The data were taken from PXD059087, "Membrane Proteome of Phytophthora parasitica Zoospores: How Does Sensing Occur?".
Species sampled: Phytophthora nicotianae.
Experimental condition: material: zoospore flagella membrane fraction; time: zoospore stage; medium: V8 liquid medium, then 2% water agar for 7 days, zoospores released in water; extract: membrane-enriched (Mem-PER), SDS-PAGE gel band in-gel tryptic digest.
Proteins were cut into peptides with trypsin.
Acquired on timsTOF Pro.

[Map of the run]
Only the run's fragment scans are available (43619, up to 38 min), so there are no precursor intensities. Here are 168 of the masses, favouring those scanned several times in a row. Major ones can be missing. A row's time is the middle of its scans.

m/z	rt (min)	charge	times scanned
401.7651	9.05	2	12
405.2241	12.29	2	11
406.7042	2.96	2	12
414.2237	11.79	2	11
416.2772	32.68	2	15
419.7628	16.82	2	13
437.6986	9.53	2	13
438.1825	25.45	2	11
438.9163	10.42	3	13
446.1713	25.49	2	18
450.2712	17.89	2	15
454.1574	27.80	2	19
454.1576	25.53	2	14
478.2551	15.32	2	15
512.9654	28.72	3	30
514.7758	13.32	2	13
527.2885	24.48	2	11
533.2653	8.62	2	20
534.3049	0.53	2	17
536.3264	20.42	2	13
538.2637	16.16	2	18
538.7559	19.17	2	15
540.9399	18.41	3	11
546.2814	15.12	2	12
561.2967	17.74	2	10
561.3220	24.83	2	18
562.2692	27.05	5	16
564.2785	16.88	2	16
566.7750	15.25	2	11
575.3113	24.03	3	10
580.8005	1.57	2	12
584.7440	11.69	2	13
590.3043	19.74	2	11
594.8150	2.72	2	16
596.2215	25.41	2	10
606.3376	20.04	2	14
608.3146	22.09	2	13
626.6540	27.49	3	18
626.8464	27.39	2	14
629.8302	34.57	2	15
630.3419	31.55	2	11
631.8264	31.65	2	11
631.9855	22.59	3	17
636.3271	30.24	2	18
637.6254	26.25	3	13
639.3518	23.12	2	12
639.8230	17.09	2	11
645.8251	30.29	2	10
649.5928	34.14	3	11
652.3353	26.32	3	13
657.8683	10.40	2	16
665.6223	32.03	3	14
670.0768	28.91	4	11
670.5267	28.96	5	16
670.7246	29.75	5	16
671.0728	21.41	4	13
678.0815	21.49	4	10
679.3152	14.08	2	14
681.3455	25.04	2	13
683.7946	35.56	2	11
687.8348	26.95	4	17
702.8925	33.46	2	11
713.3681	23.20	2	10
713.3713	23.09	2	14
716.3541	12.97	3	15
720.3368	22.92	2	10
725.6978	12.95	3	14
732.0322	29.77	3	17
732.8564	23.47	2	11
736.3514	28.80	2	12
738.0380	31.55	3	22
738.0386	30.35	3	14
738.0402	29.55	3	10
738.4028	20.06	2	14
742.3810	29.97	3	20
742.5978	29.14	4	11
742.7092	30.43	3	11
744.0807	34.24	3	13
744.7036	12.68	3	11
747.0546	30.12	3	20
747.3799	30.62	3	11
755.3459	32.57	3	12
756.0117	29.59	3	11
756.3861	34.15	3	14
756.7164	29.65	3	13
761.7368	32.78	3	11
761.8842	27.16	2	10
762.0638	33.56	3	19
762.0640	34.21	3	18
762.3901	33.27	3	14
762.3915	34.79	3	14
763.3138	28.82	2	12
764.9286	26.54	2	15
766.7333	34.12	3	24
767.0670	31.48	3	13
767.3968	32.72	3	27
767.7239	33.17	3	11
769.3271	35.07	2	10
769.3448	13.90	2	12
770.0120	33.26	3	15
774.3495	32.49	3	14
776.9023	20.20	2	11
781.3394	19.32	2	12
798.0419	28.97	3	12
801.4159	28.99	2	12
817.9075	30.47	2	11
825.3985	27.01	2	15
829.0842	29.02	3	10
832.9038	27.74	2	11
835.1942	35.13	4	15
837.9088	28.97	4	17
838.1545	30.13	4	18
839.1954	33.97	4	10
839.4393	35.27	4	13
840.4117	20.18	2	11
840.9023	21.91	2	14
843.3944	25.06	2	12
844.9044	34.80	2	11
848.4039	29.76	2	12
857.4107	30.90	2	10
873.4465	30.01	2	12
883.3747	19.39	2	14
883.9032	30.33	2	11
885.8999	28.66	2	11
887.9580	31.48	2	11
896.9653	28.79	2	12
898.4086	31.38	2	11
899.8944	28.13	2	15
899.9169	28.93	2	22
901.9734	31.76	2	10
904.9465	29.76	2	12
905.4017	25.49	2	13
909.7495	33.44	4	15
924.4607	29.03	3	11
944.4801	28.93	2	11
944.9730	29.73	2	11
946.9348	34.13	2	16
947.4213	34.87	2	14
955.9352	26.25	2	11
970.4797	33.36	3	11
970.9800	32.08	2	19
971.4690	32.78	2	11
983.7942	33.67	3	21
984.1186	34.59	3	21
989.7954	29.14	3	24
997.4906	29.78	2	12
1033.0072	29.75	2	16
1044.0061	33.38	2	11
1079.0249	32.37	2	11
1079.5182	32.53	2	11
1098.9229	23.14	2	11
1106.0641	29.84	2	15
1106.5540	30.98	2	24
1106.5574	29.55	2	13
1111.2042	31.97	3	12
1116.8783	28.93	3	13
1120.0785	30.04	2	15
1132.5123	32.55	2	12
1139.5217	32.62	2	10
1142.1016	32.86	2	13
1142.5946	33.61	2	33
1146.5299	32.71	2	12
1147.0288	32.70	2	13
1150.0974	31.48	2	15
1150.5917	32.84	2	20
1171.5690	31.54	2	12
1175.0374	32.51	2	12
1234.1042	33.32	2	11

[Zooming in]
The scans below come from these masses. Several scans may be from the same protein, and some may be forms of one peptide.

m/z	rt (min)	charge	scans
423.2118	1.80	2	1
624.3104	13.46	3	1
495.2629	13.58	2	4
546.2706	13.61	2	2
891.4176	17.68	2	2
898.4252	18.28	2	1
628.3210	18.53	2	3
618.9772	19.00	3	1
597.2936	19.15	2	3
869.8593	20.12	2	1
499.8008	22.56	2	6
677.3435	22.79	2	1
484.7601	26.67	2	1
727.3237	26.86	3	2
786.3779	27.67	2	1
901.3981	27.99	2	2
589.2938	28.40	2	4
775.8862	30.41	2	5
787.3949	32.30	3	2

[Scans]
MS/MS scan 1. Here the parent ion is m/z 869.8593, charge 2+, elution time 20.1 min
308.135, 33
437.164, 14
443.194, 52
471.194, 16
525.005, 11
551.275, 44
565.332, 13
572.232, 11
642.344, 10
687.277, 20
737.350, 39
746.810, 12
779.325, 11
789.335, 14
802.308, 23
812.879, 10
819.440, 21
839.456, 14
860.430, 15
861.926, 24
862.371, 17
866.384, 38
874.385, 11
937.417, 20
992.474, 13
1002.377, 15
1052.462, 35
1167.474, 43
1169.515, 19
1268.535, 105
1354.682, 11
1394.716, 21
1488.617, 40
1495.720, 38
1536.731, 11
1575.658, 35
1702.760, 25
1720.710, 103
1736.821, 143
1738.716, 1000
What each peak is: 551.275 y5 | 737.350 y6 +W | 866.384 y7 +E | 937.417 y8 +A | 1052.462 y9 +D | 1167.474 y10 +D | 1268.535 y11 +T | 1488.617 y13 +GY | 1575.658 y14 +S | 471.194 b4 | 572.232 b5 +T | 687.277 b6 +D | 802.308 b7 +D | 1002.377 b9 +AE | 779.325 y14-H2O(2+) | 443.194 a4 | 1738.716 parent
First choice: YSGYTDDAEWTDSTK (very high, 99%)

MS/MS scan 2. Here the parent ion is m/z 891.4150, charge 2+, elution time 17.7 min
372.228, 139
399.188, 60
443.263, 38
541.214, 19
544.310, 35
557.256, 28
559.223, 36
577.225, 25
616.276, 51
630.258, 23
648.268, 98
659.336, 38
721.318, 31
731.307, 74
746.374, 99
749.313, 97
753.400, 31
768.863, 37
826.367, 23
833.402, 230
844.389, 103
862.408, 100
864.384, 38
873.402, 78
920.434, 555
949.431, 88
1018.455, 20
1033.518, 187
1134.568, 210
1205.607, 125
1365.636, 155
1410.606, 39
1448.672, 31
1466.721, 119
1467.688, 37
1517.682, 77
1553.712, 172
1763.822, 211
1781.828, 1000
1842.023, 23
What each peak is: 372.228 y3 +PQK | 443.263 y4 +A | 544.310 y5 +T | 659.336 y6 +D | 746.374 y7 +S | 833.402 y8 +S | 920.434 y9 +S | 1033.518 y10 +L | 1134.568 y11 +T | 1205.607 y12 +A | 1365.636 y13 +C(cam) | 1553.712 y15 +ST | 577.225 b5 | 648.268 b6 +A | 749.313 b7 +T | 862.408 b8 +L | 949.431 b9 +S | 1410.606 b14 | 1448.672 y14-H2O | 399.188 b4-H2O | 559.223 b5-H2O | 630.258 b6-H2O | 731.307 b7-H2O | 844.389 b8-H2O | 1018.455 b10-H2O | 721.318 a7 | 1781.828 parent
First choice: DISTC(cam)ATLSSSDTAPQK (very high, 99%)

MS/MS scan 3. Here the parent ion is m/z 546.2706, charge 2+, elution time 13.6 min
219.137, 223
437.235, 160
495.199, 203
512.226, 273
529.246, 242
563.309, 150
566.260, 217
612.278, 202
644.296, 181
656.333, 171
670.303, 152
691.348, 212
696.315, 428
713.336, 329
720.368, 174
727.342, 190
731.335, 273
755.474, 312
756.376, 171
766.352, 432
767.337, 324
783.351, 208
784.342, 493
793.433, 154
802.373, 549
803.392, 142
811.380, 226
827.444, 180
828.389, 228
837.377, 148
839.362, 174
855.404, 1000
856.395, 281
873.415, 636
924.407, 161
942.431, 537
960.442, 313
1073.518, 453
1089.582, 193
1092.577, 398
What each peak is: 219.137 y2 +SL | 563.309 y6 | 529.246 b6 | 731.335 b8 +TT | 802.373 b9 +A | 873.415 b10 +A | 960.442 b11 +S | 612.278 b7-H2O | 713.336 b8-H2O | 855.404 b10-H2O | 856.395 b10-NH3 | 942.431 b11-H2O
First choice: AGGNTQTTAASL (high, 90%)

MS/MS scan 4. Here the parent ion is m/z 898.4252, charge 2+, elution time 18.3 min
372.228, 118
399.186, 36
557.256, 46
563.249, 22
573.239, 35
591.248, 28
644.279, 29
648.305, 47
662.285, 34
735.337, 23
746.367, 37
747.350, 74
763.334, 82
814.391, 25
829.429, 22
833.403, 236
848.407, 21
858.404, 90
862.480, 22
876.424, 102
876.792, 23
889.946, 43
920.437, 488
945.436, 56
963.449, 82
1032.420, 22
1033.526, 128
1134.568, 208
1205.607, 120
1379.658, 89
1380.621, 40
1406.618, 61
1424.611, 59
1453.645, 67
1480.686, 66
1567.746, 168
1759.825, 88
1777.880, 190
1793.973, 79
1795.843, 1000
Compared with scan 2, the neutral mass is about 14.02 Da heavier. Recurring here: that scan's y3, y7, y8, y9, y10, y11 and y12. Shifted by that mass: that scan's b5 to 591.248, b6 to 662.285, b7 to 763.334, b8 to 876.424, b9 to 963.449.
What each peak is: 372.228 y3 +PQK | 746.367 y7 | 833.403 y8 +S | 920.437 y9 +S | 1033.526 y10 +L | 1134.568 y11 +T | 1205.607 y12 +A | 1379.658 y13 +C(pam) | 1480.686 y14 +T | 1567.746 y15 +S | 591.248 b5 | 662.285 b6 +A | 763.334 b7 +T | 876.424 b8 +L | 963.449 b9 +S | 1424.611 b14 | 399.186 b4-H2O | 573.239 b5-H2O | 644.279 b6-H2O | 858.404 b8-H2O | 945.436 b9-H2O | 1406.618 b14-H2O | 563.249 a5 | 735.337 a7 | 1795.843 parent
First choice: DISTC(pam)ATLSSSDTAPQK (high, 90%)

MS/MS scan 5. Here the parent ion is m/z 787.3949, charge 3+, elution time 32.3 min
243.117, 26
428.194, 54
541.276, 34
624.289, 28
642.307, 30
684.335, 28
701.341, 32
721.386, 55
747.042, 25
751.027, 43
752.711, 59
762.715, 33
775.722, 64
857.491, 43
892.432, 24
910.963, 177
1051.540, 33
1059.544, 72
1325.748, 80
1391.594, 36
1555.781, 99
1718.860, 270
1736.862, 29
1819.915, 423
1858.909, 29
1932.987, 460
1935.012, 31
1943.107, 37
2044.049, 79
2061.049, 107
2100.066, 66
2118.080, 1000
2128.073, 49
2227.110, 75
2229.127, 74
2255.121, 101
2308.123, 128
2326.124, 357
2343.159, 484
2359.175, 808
What each peak is: 857.491 y7 | 1325.748 y11 | 1555.781 y13 +DD | 1718.860 y14 +Y | 1819.915 y15 +T | 1932.987 y16 +L | 2061.049 y17 +Q | 2118.080 y18 +G | 1059.544 y18(2+) | 428.194 b4 | 541.276 b5 +L | 2044.049 y17-NH3 | 2100.066 y18-H2O | 2229.127 y19-NH3
First choice: NQGQLTYDDFHALHEAFILK (high, 90%)

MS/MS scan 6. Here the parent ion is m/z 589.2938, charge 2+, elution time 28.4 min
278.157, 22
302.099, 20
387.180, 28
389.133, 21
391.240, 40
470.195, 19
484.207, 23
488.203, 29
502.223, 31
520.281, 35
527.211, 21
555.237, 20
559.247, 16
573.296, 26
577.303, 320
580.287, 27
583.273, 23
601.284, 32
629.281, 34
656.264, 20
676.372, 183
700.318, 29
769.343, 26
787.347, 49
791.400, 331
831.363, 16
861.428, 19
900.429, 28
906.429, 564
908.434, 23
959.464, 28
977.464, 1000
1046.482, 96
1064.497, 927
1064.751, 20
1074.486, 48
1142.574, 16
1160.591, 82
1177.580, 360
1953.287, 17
What each peak is: 278.157 y2 +MK | 391.240 y3 +L | 520.281 y4 +E | 577.303 y5 +G | 676.372 y6 +V | 791.400 y7 +D | 906.429 y8 +D | 977.464 y9 +A | 1064.497 y10 +S | 502.223 b5 | 601.284 b6 +V | 787.347 b8 +GE | 900.429 b9 +L | 959.464 y9-H2O | 1046.482 y10-H2O | 484.207 b5-H2O | 583.273 b6-H2O | 769.343 b8-H2O | 580.287 parent-H2O(2+) | 1177.580 parent | 302.099 int ADD | 389.133 int SADD
First choice: LSADDVGELMK (very high, 99%)

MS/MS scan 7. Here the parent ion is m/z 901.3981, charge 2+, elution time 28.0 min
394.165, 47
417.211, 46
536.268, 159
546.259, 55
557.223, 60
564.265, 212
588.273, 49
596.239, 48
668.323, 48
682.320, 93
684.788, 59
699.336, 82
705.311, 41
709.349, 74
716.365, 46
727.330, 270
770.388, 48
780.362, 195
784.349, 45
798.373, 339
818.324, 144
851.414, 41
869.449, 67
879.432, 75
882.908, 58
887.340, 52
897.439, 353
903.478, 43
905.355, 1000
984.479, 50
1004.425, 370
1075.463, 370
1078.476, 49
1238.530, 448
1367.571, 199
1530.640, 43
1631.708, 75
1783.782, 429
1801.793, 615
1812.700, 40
What each peak is: 588.273 y4 | 818.324 y6 +DD | 905.355 y7 +S | 1004.425 y8 +V | 1075.463 y9 +A | 1238.530 y10 +Y | 1367.571 y11 +E | 1530.640 y12 +Y | 564.265 b5 | 727.330 b6 +Y | 798.373 b7 +A | 897.439 b8 +V | 984.479 b9 +S | 887.340 y7-H2O | 417.211 b4-H2O | 546.259 b5-H2O | 780.362 b7-H2O | 879.432 b8-H2O | 699.336 a6 | 869.449 a8 | 1801.793 parent | 394.165 int TYE | 557.223 int TYEY
First choice: GLTYEYAVSDDYYDK (very high, 99%)

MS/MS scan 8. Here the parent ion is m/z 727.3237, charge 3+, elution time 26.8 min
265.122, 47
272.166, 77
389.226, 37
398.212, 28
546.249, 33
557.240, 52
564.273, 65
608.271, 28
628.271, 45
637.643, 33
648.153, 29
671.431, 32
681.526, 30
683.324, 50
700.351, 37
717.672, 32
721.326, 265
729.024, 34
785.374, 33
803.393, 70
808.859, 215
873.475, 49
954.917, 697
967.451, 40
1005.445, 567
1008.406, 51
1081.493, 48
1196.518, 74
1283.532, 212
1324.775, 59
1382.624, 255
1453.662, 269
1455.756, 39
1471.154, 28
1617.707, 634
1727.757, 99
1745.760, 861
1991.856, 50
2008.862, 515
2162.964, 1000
Relative to scan 7, this peptide measures about 378.17 Da heavier. Shared peaks include that scan's b5. Moved by the same mass: that scan's y6 to 1196.518 (y9 here), y7 to 1283.532 (y10 here), y9 to 1453.662 (y12 here), y11 to 1745.760 (y14 here).
What each peak is: 803.393 y6 | 1081.493 y8 +DY | 1196.518 y9 +D | 1283.532 y10 +S | 1382.624 y11 +V | 1453.662 y12 +A | 808.859 y13(2+) +Y | 1745.760 y14 +E | 954.917 y15(2+) +Y | 1005.445 y16(2+) +T | 272.166 b3 +GLT | 564.273 b5 +YE | 785.374 y6-H2O | 1727.757 y14-H2O | 1991.856 y16-H2O | 546.249 b5-H2O | 721.326 parent-H2O(3+) | 265.122 int TY
First choice: GLTYEYAVSDDYYDKYSK (high, 90%)

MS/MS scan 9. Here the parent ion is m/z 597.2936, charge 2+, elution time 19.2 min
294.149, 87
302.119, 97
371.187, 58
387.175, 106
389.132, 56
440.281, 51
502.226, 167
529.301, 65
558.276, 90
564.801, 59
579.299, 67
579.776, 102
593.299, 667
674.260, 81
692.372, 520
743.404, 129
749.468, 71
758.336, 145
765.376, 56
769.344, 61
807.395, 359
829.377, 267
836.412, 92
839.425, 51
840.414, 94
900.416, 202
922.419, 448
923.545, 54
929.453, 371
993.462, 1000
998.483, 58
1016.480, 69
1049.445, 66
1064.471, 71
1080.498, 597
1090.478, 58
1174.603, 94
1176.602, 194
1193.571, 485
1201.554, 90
Relative to scan 6, this peptide measures about 16.00 Da heavier. Shifted by that mass: scan 6's y2 to 294.149, y5 to 593.299, y6 to 692.372, y7 to 807.395, y8 to 922.419.
What each peak is: 294.149 y2 +M(ox)K | 593.299 y5 +GEL | 692.372 y6 +V | 807.395 y7 +D | 922.419 y8 +D | 993.462 y9 +A | 1080.498 y10 +S | 529.301 y5-CH4SO | 769.344 b8-H2O | 1193.571 parent | 389.132 int SADD
First choice: LSADDVGELM(ox)K (very high, 99%)

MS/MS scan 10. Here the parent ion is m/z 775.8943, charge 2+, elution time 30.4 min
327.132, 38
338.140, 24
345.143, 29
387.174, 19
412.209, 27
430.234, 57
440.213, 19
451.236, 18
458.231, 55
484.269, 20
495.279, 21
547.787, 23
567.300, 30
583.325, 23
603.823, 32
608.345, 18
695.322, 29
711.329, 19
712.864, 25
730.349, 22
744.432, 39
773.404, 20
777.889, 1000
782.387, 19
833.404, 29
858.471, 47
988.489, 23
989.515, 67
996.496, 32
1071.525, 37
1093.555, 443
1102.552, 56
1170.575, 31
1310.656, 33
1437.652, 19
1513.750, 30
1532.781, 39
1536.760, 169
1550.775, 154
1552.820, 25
What each peak is: 996.496 y10 | 1093.555 y11 +P | 603.823 y12(2+) +L | 345.143 b4 | 458.231 b5 +L | 327.132 b4-H2O | 440.213 b5-H2O | 711.329 b8-H2O | 430.234 a5 | 1550.775 parent
First choice: GATDLPSSDFSLVGGK (low, 60%); other (low, 40%)

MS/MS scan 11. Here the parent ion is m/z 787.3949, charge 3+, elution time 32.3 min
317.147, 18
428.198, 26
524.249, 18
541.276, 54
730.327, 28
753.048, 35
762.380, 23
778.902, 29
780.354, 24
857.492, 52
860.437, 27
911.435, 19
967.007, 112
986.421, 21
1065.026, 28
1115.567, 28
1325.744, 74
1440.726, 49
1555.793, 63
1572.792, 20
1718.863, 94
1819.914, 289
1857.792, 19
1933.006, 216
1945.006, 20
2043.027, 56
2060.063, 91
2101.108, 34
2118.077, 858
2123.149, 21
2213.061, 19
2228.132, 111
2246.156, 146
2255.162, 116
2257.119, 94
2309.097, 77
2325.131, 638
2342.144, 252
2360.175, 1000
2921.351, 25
Same precursor as scan 5 and at about the same time. The peaks in common include that scan's b5, y7, y11, y13, y14, y15, y16 and y18.
What each peak is: 857.492 y7 | 1325.744 y11 | 1555.793 y13 +DD | 1718.863 y14 +Y | 1819.914 y15 +T | 1933.006 y16 +L | 967.007 y16(2+) | 2118.077 y18 +GQ | 2246.156 y19 +Q | 541.276 b5 | 2228.132 y19-H2O | 524.249 b5-NH3 | 2360.175 parent
First choice: NQGQLTYDDFHALHEAFILK (high, 90%)

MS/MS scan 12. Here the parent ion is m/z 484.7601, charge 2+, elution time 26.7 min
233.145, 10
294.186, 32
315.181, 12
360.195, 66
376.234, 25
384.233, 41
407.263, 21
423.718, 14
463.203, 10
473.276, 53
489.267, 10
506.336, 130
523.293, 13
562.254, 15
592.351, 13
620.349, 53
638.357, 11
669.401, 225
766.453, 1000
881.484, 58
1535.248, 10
What each peak is: 294.186 y2 +FK | 407.263 y3 +I | 506.336 y4 +V | 669.401 y5 +Y | 766.453 y6 +P | 881.484 y7 +D | 562.254 b5 | 360.195 int PYV | 473.276 int PYVI | 523.293 int YVIF | 620.349 int PYVIF
First choice: SDPYVIFK (very high, 99%)

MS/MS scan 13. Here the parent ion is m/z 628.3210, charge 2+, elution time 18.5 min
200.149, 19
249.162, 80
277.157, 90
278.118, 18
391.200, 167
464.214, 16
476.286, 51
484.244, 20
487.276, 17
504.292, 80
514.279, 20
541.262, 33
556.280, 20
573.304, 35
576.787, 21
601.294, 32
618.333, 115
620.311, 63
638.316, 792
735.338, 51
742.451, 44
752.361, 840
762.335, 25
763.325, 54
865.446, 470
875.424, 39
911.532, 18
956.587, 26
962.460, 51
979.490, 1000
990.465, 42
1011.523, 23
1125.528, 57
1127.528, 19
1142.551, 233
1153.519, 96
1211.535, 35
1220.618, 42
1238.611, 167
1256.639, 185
What each peak is: 484.244 y4 | 541.262 y5 +G | 638.316 y6 +P | 752.361 y7 +N | 865.446 y8 +I | 979.490 y9 +N | 1142.551 y10 +Y | 277.157 b2 +LY | 391.200 b3 +N | 504.292 b4 +I | 618.333 b5 +N | 620.311 y6-H2O | 735.338 y7-NH3 | 962.460 y9-NH3 | 1125.528 y10-NH3 | 601.294 b5-NH3 | 249.162 a2 | 476.286 a4
First choice: LYNINPGSSYK (very high, 99%)

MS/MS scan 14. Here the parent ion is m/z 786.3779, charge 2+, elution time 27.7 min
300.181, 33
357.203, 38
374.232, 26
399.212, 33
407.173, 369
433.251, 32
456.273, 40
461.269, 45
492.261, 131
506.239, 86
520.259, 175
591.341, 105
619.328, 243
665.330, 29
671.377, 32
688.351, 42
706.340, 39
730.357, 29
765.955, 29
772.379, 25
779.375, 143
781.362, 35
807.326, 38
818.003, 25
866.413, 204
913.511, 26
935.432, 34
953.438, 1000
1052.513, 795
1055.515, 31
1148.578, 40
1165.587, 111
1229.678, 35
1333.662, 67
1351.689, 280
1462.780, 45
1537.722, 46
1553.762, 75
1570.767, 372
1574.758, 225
What each peak is: 461.269 y4 | 779.375 y7 +C(cam)SA | 866.413 y8 +S | 953.438 y9 +S | 1052.513 y10 +V | 1165.587 y11 +I | 1351.689 y12 +W | 407.173 b3 +YGW | 520.259 b4 +I | 619.328 b5 +V | 935.432 y9-H2O | 1148.578 y11-NH3 | 1333.662 y12-H2O | 688.351 b6-H2O | 492.261 a4
First choice: YGWIVSSC(cam)SASNLK (very high, 99%)

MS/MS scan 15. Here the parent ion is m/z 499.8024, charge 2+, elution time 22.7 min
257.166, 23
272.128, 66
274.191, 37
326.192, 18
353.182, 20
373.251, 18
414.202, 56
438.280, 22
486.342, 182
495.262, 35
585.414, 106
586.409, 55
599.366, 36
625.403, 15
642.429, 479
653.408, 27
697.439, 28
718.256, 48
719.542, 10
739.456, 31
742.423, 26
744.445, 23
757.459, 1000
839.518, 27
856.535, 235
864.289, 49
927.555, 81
What each peak is: 274.191 y2 +VR | 373.251 y3 +V | 486.342 y4 +I | 585.414 y5 +V | 642.429 y6 +G | 757.459 y7 +D | 856.535 y8 +V | 927.555 y9 +A | 414.202 b5 | 625.403 y6-NH3 | 739.456 y7-H2O | 495.262 b6-H2O
First choice: AAVDGVIVVR (very high, 99%)

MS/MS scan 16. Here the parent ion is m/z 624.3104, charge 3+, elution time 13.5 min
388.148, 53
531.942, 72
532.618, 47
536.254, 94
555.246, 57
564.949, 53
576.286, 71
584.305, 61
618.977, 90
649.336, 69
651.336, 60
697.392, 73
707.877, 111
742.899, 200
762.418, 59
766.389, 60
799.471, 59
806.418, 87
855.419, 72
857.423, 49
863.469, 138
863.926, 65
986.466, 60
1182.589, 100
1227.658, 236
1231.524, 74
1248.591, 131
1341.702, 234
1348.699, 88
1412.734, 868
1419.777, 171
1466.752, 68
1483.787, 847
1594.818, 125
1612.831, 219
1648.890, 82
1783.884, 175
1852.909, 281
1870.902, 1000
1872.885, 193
What each peak is: 536.254 y4 | 649.336 y5 +L | 762.418 y6 +L | 863.469 y7 +T | 1227.658 y11 | 1341.702 y12 +N | 1412.734 y13 +A | 1483.787 y14 +A | 806.418 y15(2+) +Q | 863.926 y16(2+) +D | 1783.884 y17 +G | 388.148 b4 | 555.246 b12(2+) | 799.471 y7-CH4SO | 1419.777 y14-CH4SO | 1466.752 y14-NH3 | 1594.818 y15-NH3 | 855.419 y16-NH3(2+)
First choice: SGDQAANAGHVTLLNQM(ox)K (very high, 99%)

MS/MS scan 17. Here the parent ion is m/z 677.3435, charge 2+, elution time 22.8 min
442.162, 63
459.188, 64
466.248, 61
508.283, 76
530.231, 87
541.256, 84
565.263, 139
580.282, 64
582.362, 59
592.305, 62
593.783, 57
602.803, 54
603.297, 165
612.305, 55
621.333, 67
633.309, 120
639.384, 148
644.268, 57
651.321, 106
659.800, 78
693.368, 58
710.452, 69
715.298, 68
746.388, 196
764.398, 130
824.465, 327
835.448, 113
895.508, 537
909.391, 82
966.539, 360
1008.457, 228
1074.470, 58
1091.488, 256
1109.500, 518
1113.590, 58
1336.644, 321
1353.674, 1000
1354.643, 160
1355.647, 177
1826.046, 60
Relative to scan 16, the neutral mass is about 517.24 Da lighter. Moved by the same mass: that scan's y12 to 824.465 (y8 here), y13 to 895.508 (y9 here), y14 to 966.539 (y10 here).
What each peak is: 582.362 y5 | 639.384 y6 +G | 824.465 y8 +NA | 895.508 y9 +A | 966.539 y10 +A | 459.188 b5 | 530.231 b6 +A | 644.268 b7 +N | 715.298 b8 +A | 909.391 b10 +GH | 1008.457 b11 +V | 1109.500 b12 +T | 442.162 b5-NH3 | 1091.488 b12-H2O | 602.803 b13-H2O(2+) | 1353.674 parent
First choice: SGDQAANAGHVTLL (very high, 99%)

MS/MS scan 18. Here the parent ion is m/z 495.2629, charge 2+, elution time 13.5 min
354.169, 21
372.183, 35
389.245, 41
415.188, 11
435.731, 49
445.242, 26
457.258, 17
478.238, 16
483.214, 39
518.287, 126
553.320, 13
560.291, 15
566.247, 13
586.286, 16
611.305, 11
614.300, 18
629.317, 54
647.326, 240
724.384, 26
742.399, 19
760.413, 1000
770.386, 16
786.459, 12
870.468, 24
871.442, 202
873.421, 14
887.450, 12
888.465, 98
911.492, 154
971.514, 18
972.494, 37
What each peak is: 389.245 y3 +LEK | 518.287 y4 +E | 647.326 y5 +E | 760.413 y6 +L | 888.465 y7 +Q | 629.317 y5-H2O | 742.399 y6-H2O | 870.468 y7-H2O | 871.442 y7-NH3 | 435.731 y7-H2O(2+)
First choice: TQLEELEK (very high, 99%)

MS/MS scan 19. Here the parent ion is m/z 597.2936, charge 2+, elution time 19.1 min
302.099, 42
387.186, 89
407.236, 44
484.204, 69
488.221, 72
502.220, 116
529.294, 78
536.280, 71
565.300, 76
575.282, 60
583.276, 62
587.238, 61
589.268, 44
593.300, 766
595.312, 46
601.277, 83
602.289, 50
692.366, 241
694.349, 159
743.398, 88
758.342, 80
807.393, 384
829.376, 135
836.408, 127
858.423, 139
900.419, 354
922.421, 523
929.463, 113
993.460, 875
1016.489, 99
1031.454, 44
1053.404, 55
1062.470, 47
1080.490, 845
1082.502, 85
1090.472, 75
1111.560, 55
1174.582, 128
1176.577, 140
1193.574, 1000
The same precursor as scan 9 and at about the same time. The peaks in common include scan 9's y5, y6, y7, y8, y9 and y10.
What each peak is: 407.236 y3 +LM(ox)K | 536.280 y4 +E | 593.300 y5 +G | 692.366 y6 +V | 807.393 y7 +D | 922.421 y8 +D | 993.460 y9 +A | 1080.490 y10 +S | 387.186 b4 | 502.220 b5 +D | 601.277 b6 +V | 900.419 b9 +GEL | 575.282 y5-H2O | 743.398 y7-CH4SO | 858.423 y8-CH4SO | 929.463 y9-CH4SO | 488.221 y9-H2O(2+) | 1016.489 y10-CH4SO | 1062.470 y10-H2O | 484.204 b5-H2O | 583.276 b6-H2O | 1193.574 parent | 302.099 int ADD
First choice: LSADDVGELM(ox)K (very high, 99%)

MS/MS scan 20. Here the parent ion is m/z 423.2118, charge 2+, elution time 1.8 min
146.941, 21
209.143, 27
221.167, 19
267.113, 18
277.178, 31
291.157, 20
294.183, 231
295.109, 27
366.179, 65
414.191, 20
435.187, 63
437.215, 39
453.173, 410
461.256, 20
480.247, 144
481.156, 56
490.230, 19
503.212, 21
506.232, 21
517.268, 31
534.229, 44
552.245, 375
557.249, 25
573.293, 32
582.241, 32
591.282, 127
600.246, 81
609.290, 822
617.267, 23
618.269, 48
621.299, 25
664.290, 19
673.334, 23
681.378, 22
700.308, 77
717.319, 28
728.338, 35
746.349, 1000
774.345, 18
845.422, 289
What each peak is: 294.183 y2 +FK | 480.247 y4 +AD | 609.290 y5 +E | 746.349 y6 +H | 366.179 b3 +VHE | 437.215 b4 +A | 552.245 b5 +D | 591.282 y5-H2O | 728.338 y6-H2O | 534.229 b5-H2O | 209.143 a2 | 845.422 parent | 453.173 int HEAD
First choice: VHEADFK (very high, 99%)

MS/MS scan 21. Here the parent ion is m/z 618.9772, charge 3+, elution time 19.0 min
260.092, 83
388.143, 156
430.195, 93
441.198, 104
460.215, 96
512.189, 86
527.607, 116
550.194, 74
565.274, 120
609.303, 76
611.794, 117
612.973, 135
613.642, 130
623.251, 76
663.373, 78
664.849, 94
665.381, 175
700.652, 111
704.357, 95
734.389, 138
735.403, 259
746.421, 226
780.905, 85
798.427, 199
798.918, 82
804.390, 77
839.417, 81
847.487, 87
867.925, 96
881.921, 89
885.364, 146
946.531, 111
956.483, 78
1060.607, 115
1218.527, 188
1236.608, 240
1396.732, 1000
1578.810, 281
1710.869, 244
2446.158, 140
Relative to scan 16, the neutral mass is about 16.00 Da lighter. Shared peaks include that scan's b4. Shifted by that mass, divided by the ion's charge: that scan's y6 to 746.421, y7 to 847.487, y13 to 1396.732, y15(2+) to 798.427.
What each peak is: 746.421 y6 | 847.487 y7 +T | 946.531 y8 +V | 1396.732 y13 | 734.389 y14(2+) +A | 798.427 y15(2+) +Q | 1710.869 y16 +D | 260.092 b3 +SGD | 388.143 b4 +Q | 611.794 b13(2+) | 1578.810 y15-NH3 | 612.973 parent-H2O(3+)
First choice: SGDQAANAGHVTLLNQMK (high, 90%)

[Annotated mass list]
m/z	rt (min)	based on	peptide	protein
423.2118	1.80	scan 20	VHEADFK	Mitochondrial Carrier (MC) Family (W2IVK9)
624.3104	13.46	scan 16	SGDQAANAGHVTLLNQM(ox)K	Vacuolar-sorting receptor 1 (A0A0W8C7W3)
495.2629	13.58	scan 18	TQLEELEK	Vacuolar-sorting receptor 1 (A0A0W8C7W3)
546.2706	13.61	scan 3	AGGNTQTTAASL	EGF-like domain-containing protein (A0A0W8CLE3)
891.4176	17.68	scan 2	DISTC(cam)ATLSSSDTAPQK	EGF-like domain-containing protein (A0A0W8CLE3)
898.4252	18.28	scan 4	DISTC(pam)ATLSSSDTAPQK	EGF-like domain-containing protein (A0A0W8CLE3)
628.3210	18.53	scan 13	LYNINPGSSYK	EGF-like domain-containing protein (A0A0W8CLE3)
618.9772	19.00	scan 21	SGDQAANAGHVTLLNQMK	Vacuolar-sorting receptor 1 (A0A0W8C7W3)
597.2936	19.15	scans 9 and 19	LSADDVGELM(ox)K	Mitochondrial Carrier (MC) Family (W2IVK9)
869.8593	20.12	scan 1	YSGYTDDAEWTDSTK	EGF-like domain-containing protein (A0A0W8CLE3)
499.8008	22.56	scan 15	AAVDGVIVVR	EGF-like domain-containing protein (A0A0W8CLE3)
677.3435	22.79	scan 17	SGDQAANAGHVTLL	Vacuolar-sorting receptor 1 (A0A0W8C7W3)
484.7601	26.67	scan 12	SDPYVIFK	C2 domain-containing protein (A0A0W8DPQ0)
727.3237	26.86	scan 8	GLTYEYAVSDDYYDKYSK	EGF-like domain-containing protein (A0A0W8CLE3)
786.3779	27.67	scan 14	YGWIVSSC(cam)SASNLK	EGF-like domain-containing protein (A0A0W8CLE3)
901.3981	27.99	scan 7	GLTYEYAVSDDYYDK	EGF-like domain-containing protein (A0A0W8CLE3)
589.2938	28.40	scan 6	LSADDVGELMK	Mitochondrial Carrier (MC) Family (W2IVK9)
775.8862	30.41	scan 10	GATDLPSSDFSLVGGK (uncertain)	C2 domain-containing protein (A0A0W8DPQ0), if the peptide is right
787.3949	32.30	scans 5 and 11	NQGQLTYDDFHALHEAFILK	Mitochondrial Carrier (MC) Family (W2IVK9)

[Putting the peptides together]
- Scans 1, 2, 3, 4, 7, 8, 13, 14 and 15: 8 peptides of EGF-like domain-containing protein (AM588_10000758, A0A0W8CLE3). These scans cover residues 345-354, 371-388, 405-415, 701-715, 736-749, 837-853 and 892-903 of its 903 residues.
- Scans 5, 6, 9, 11, 19 and 20: 3 peptides of Mitochondrial Carrier (MC) Family (AM587_10010951, W2IVK9). These scans cover residues 62-72, 78-97 and 146-152 of its 499 residues.
- Scans 16, 17, 18 and 21: 3 peptides of Vacuolar-sorting receptor 1 (AM587_10015317, A0A0W8C7W3). These scans cover residues 773-780 and 787-804 of its 1400 residues.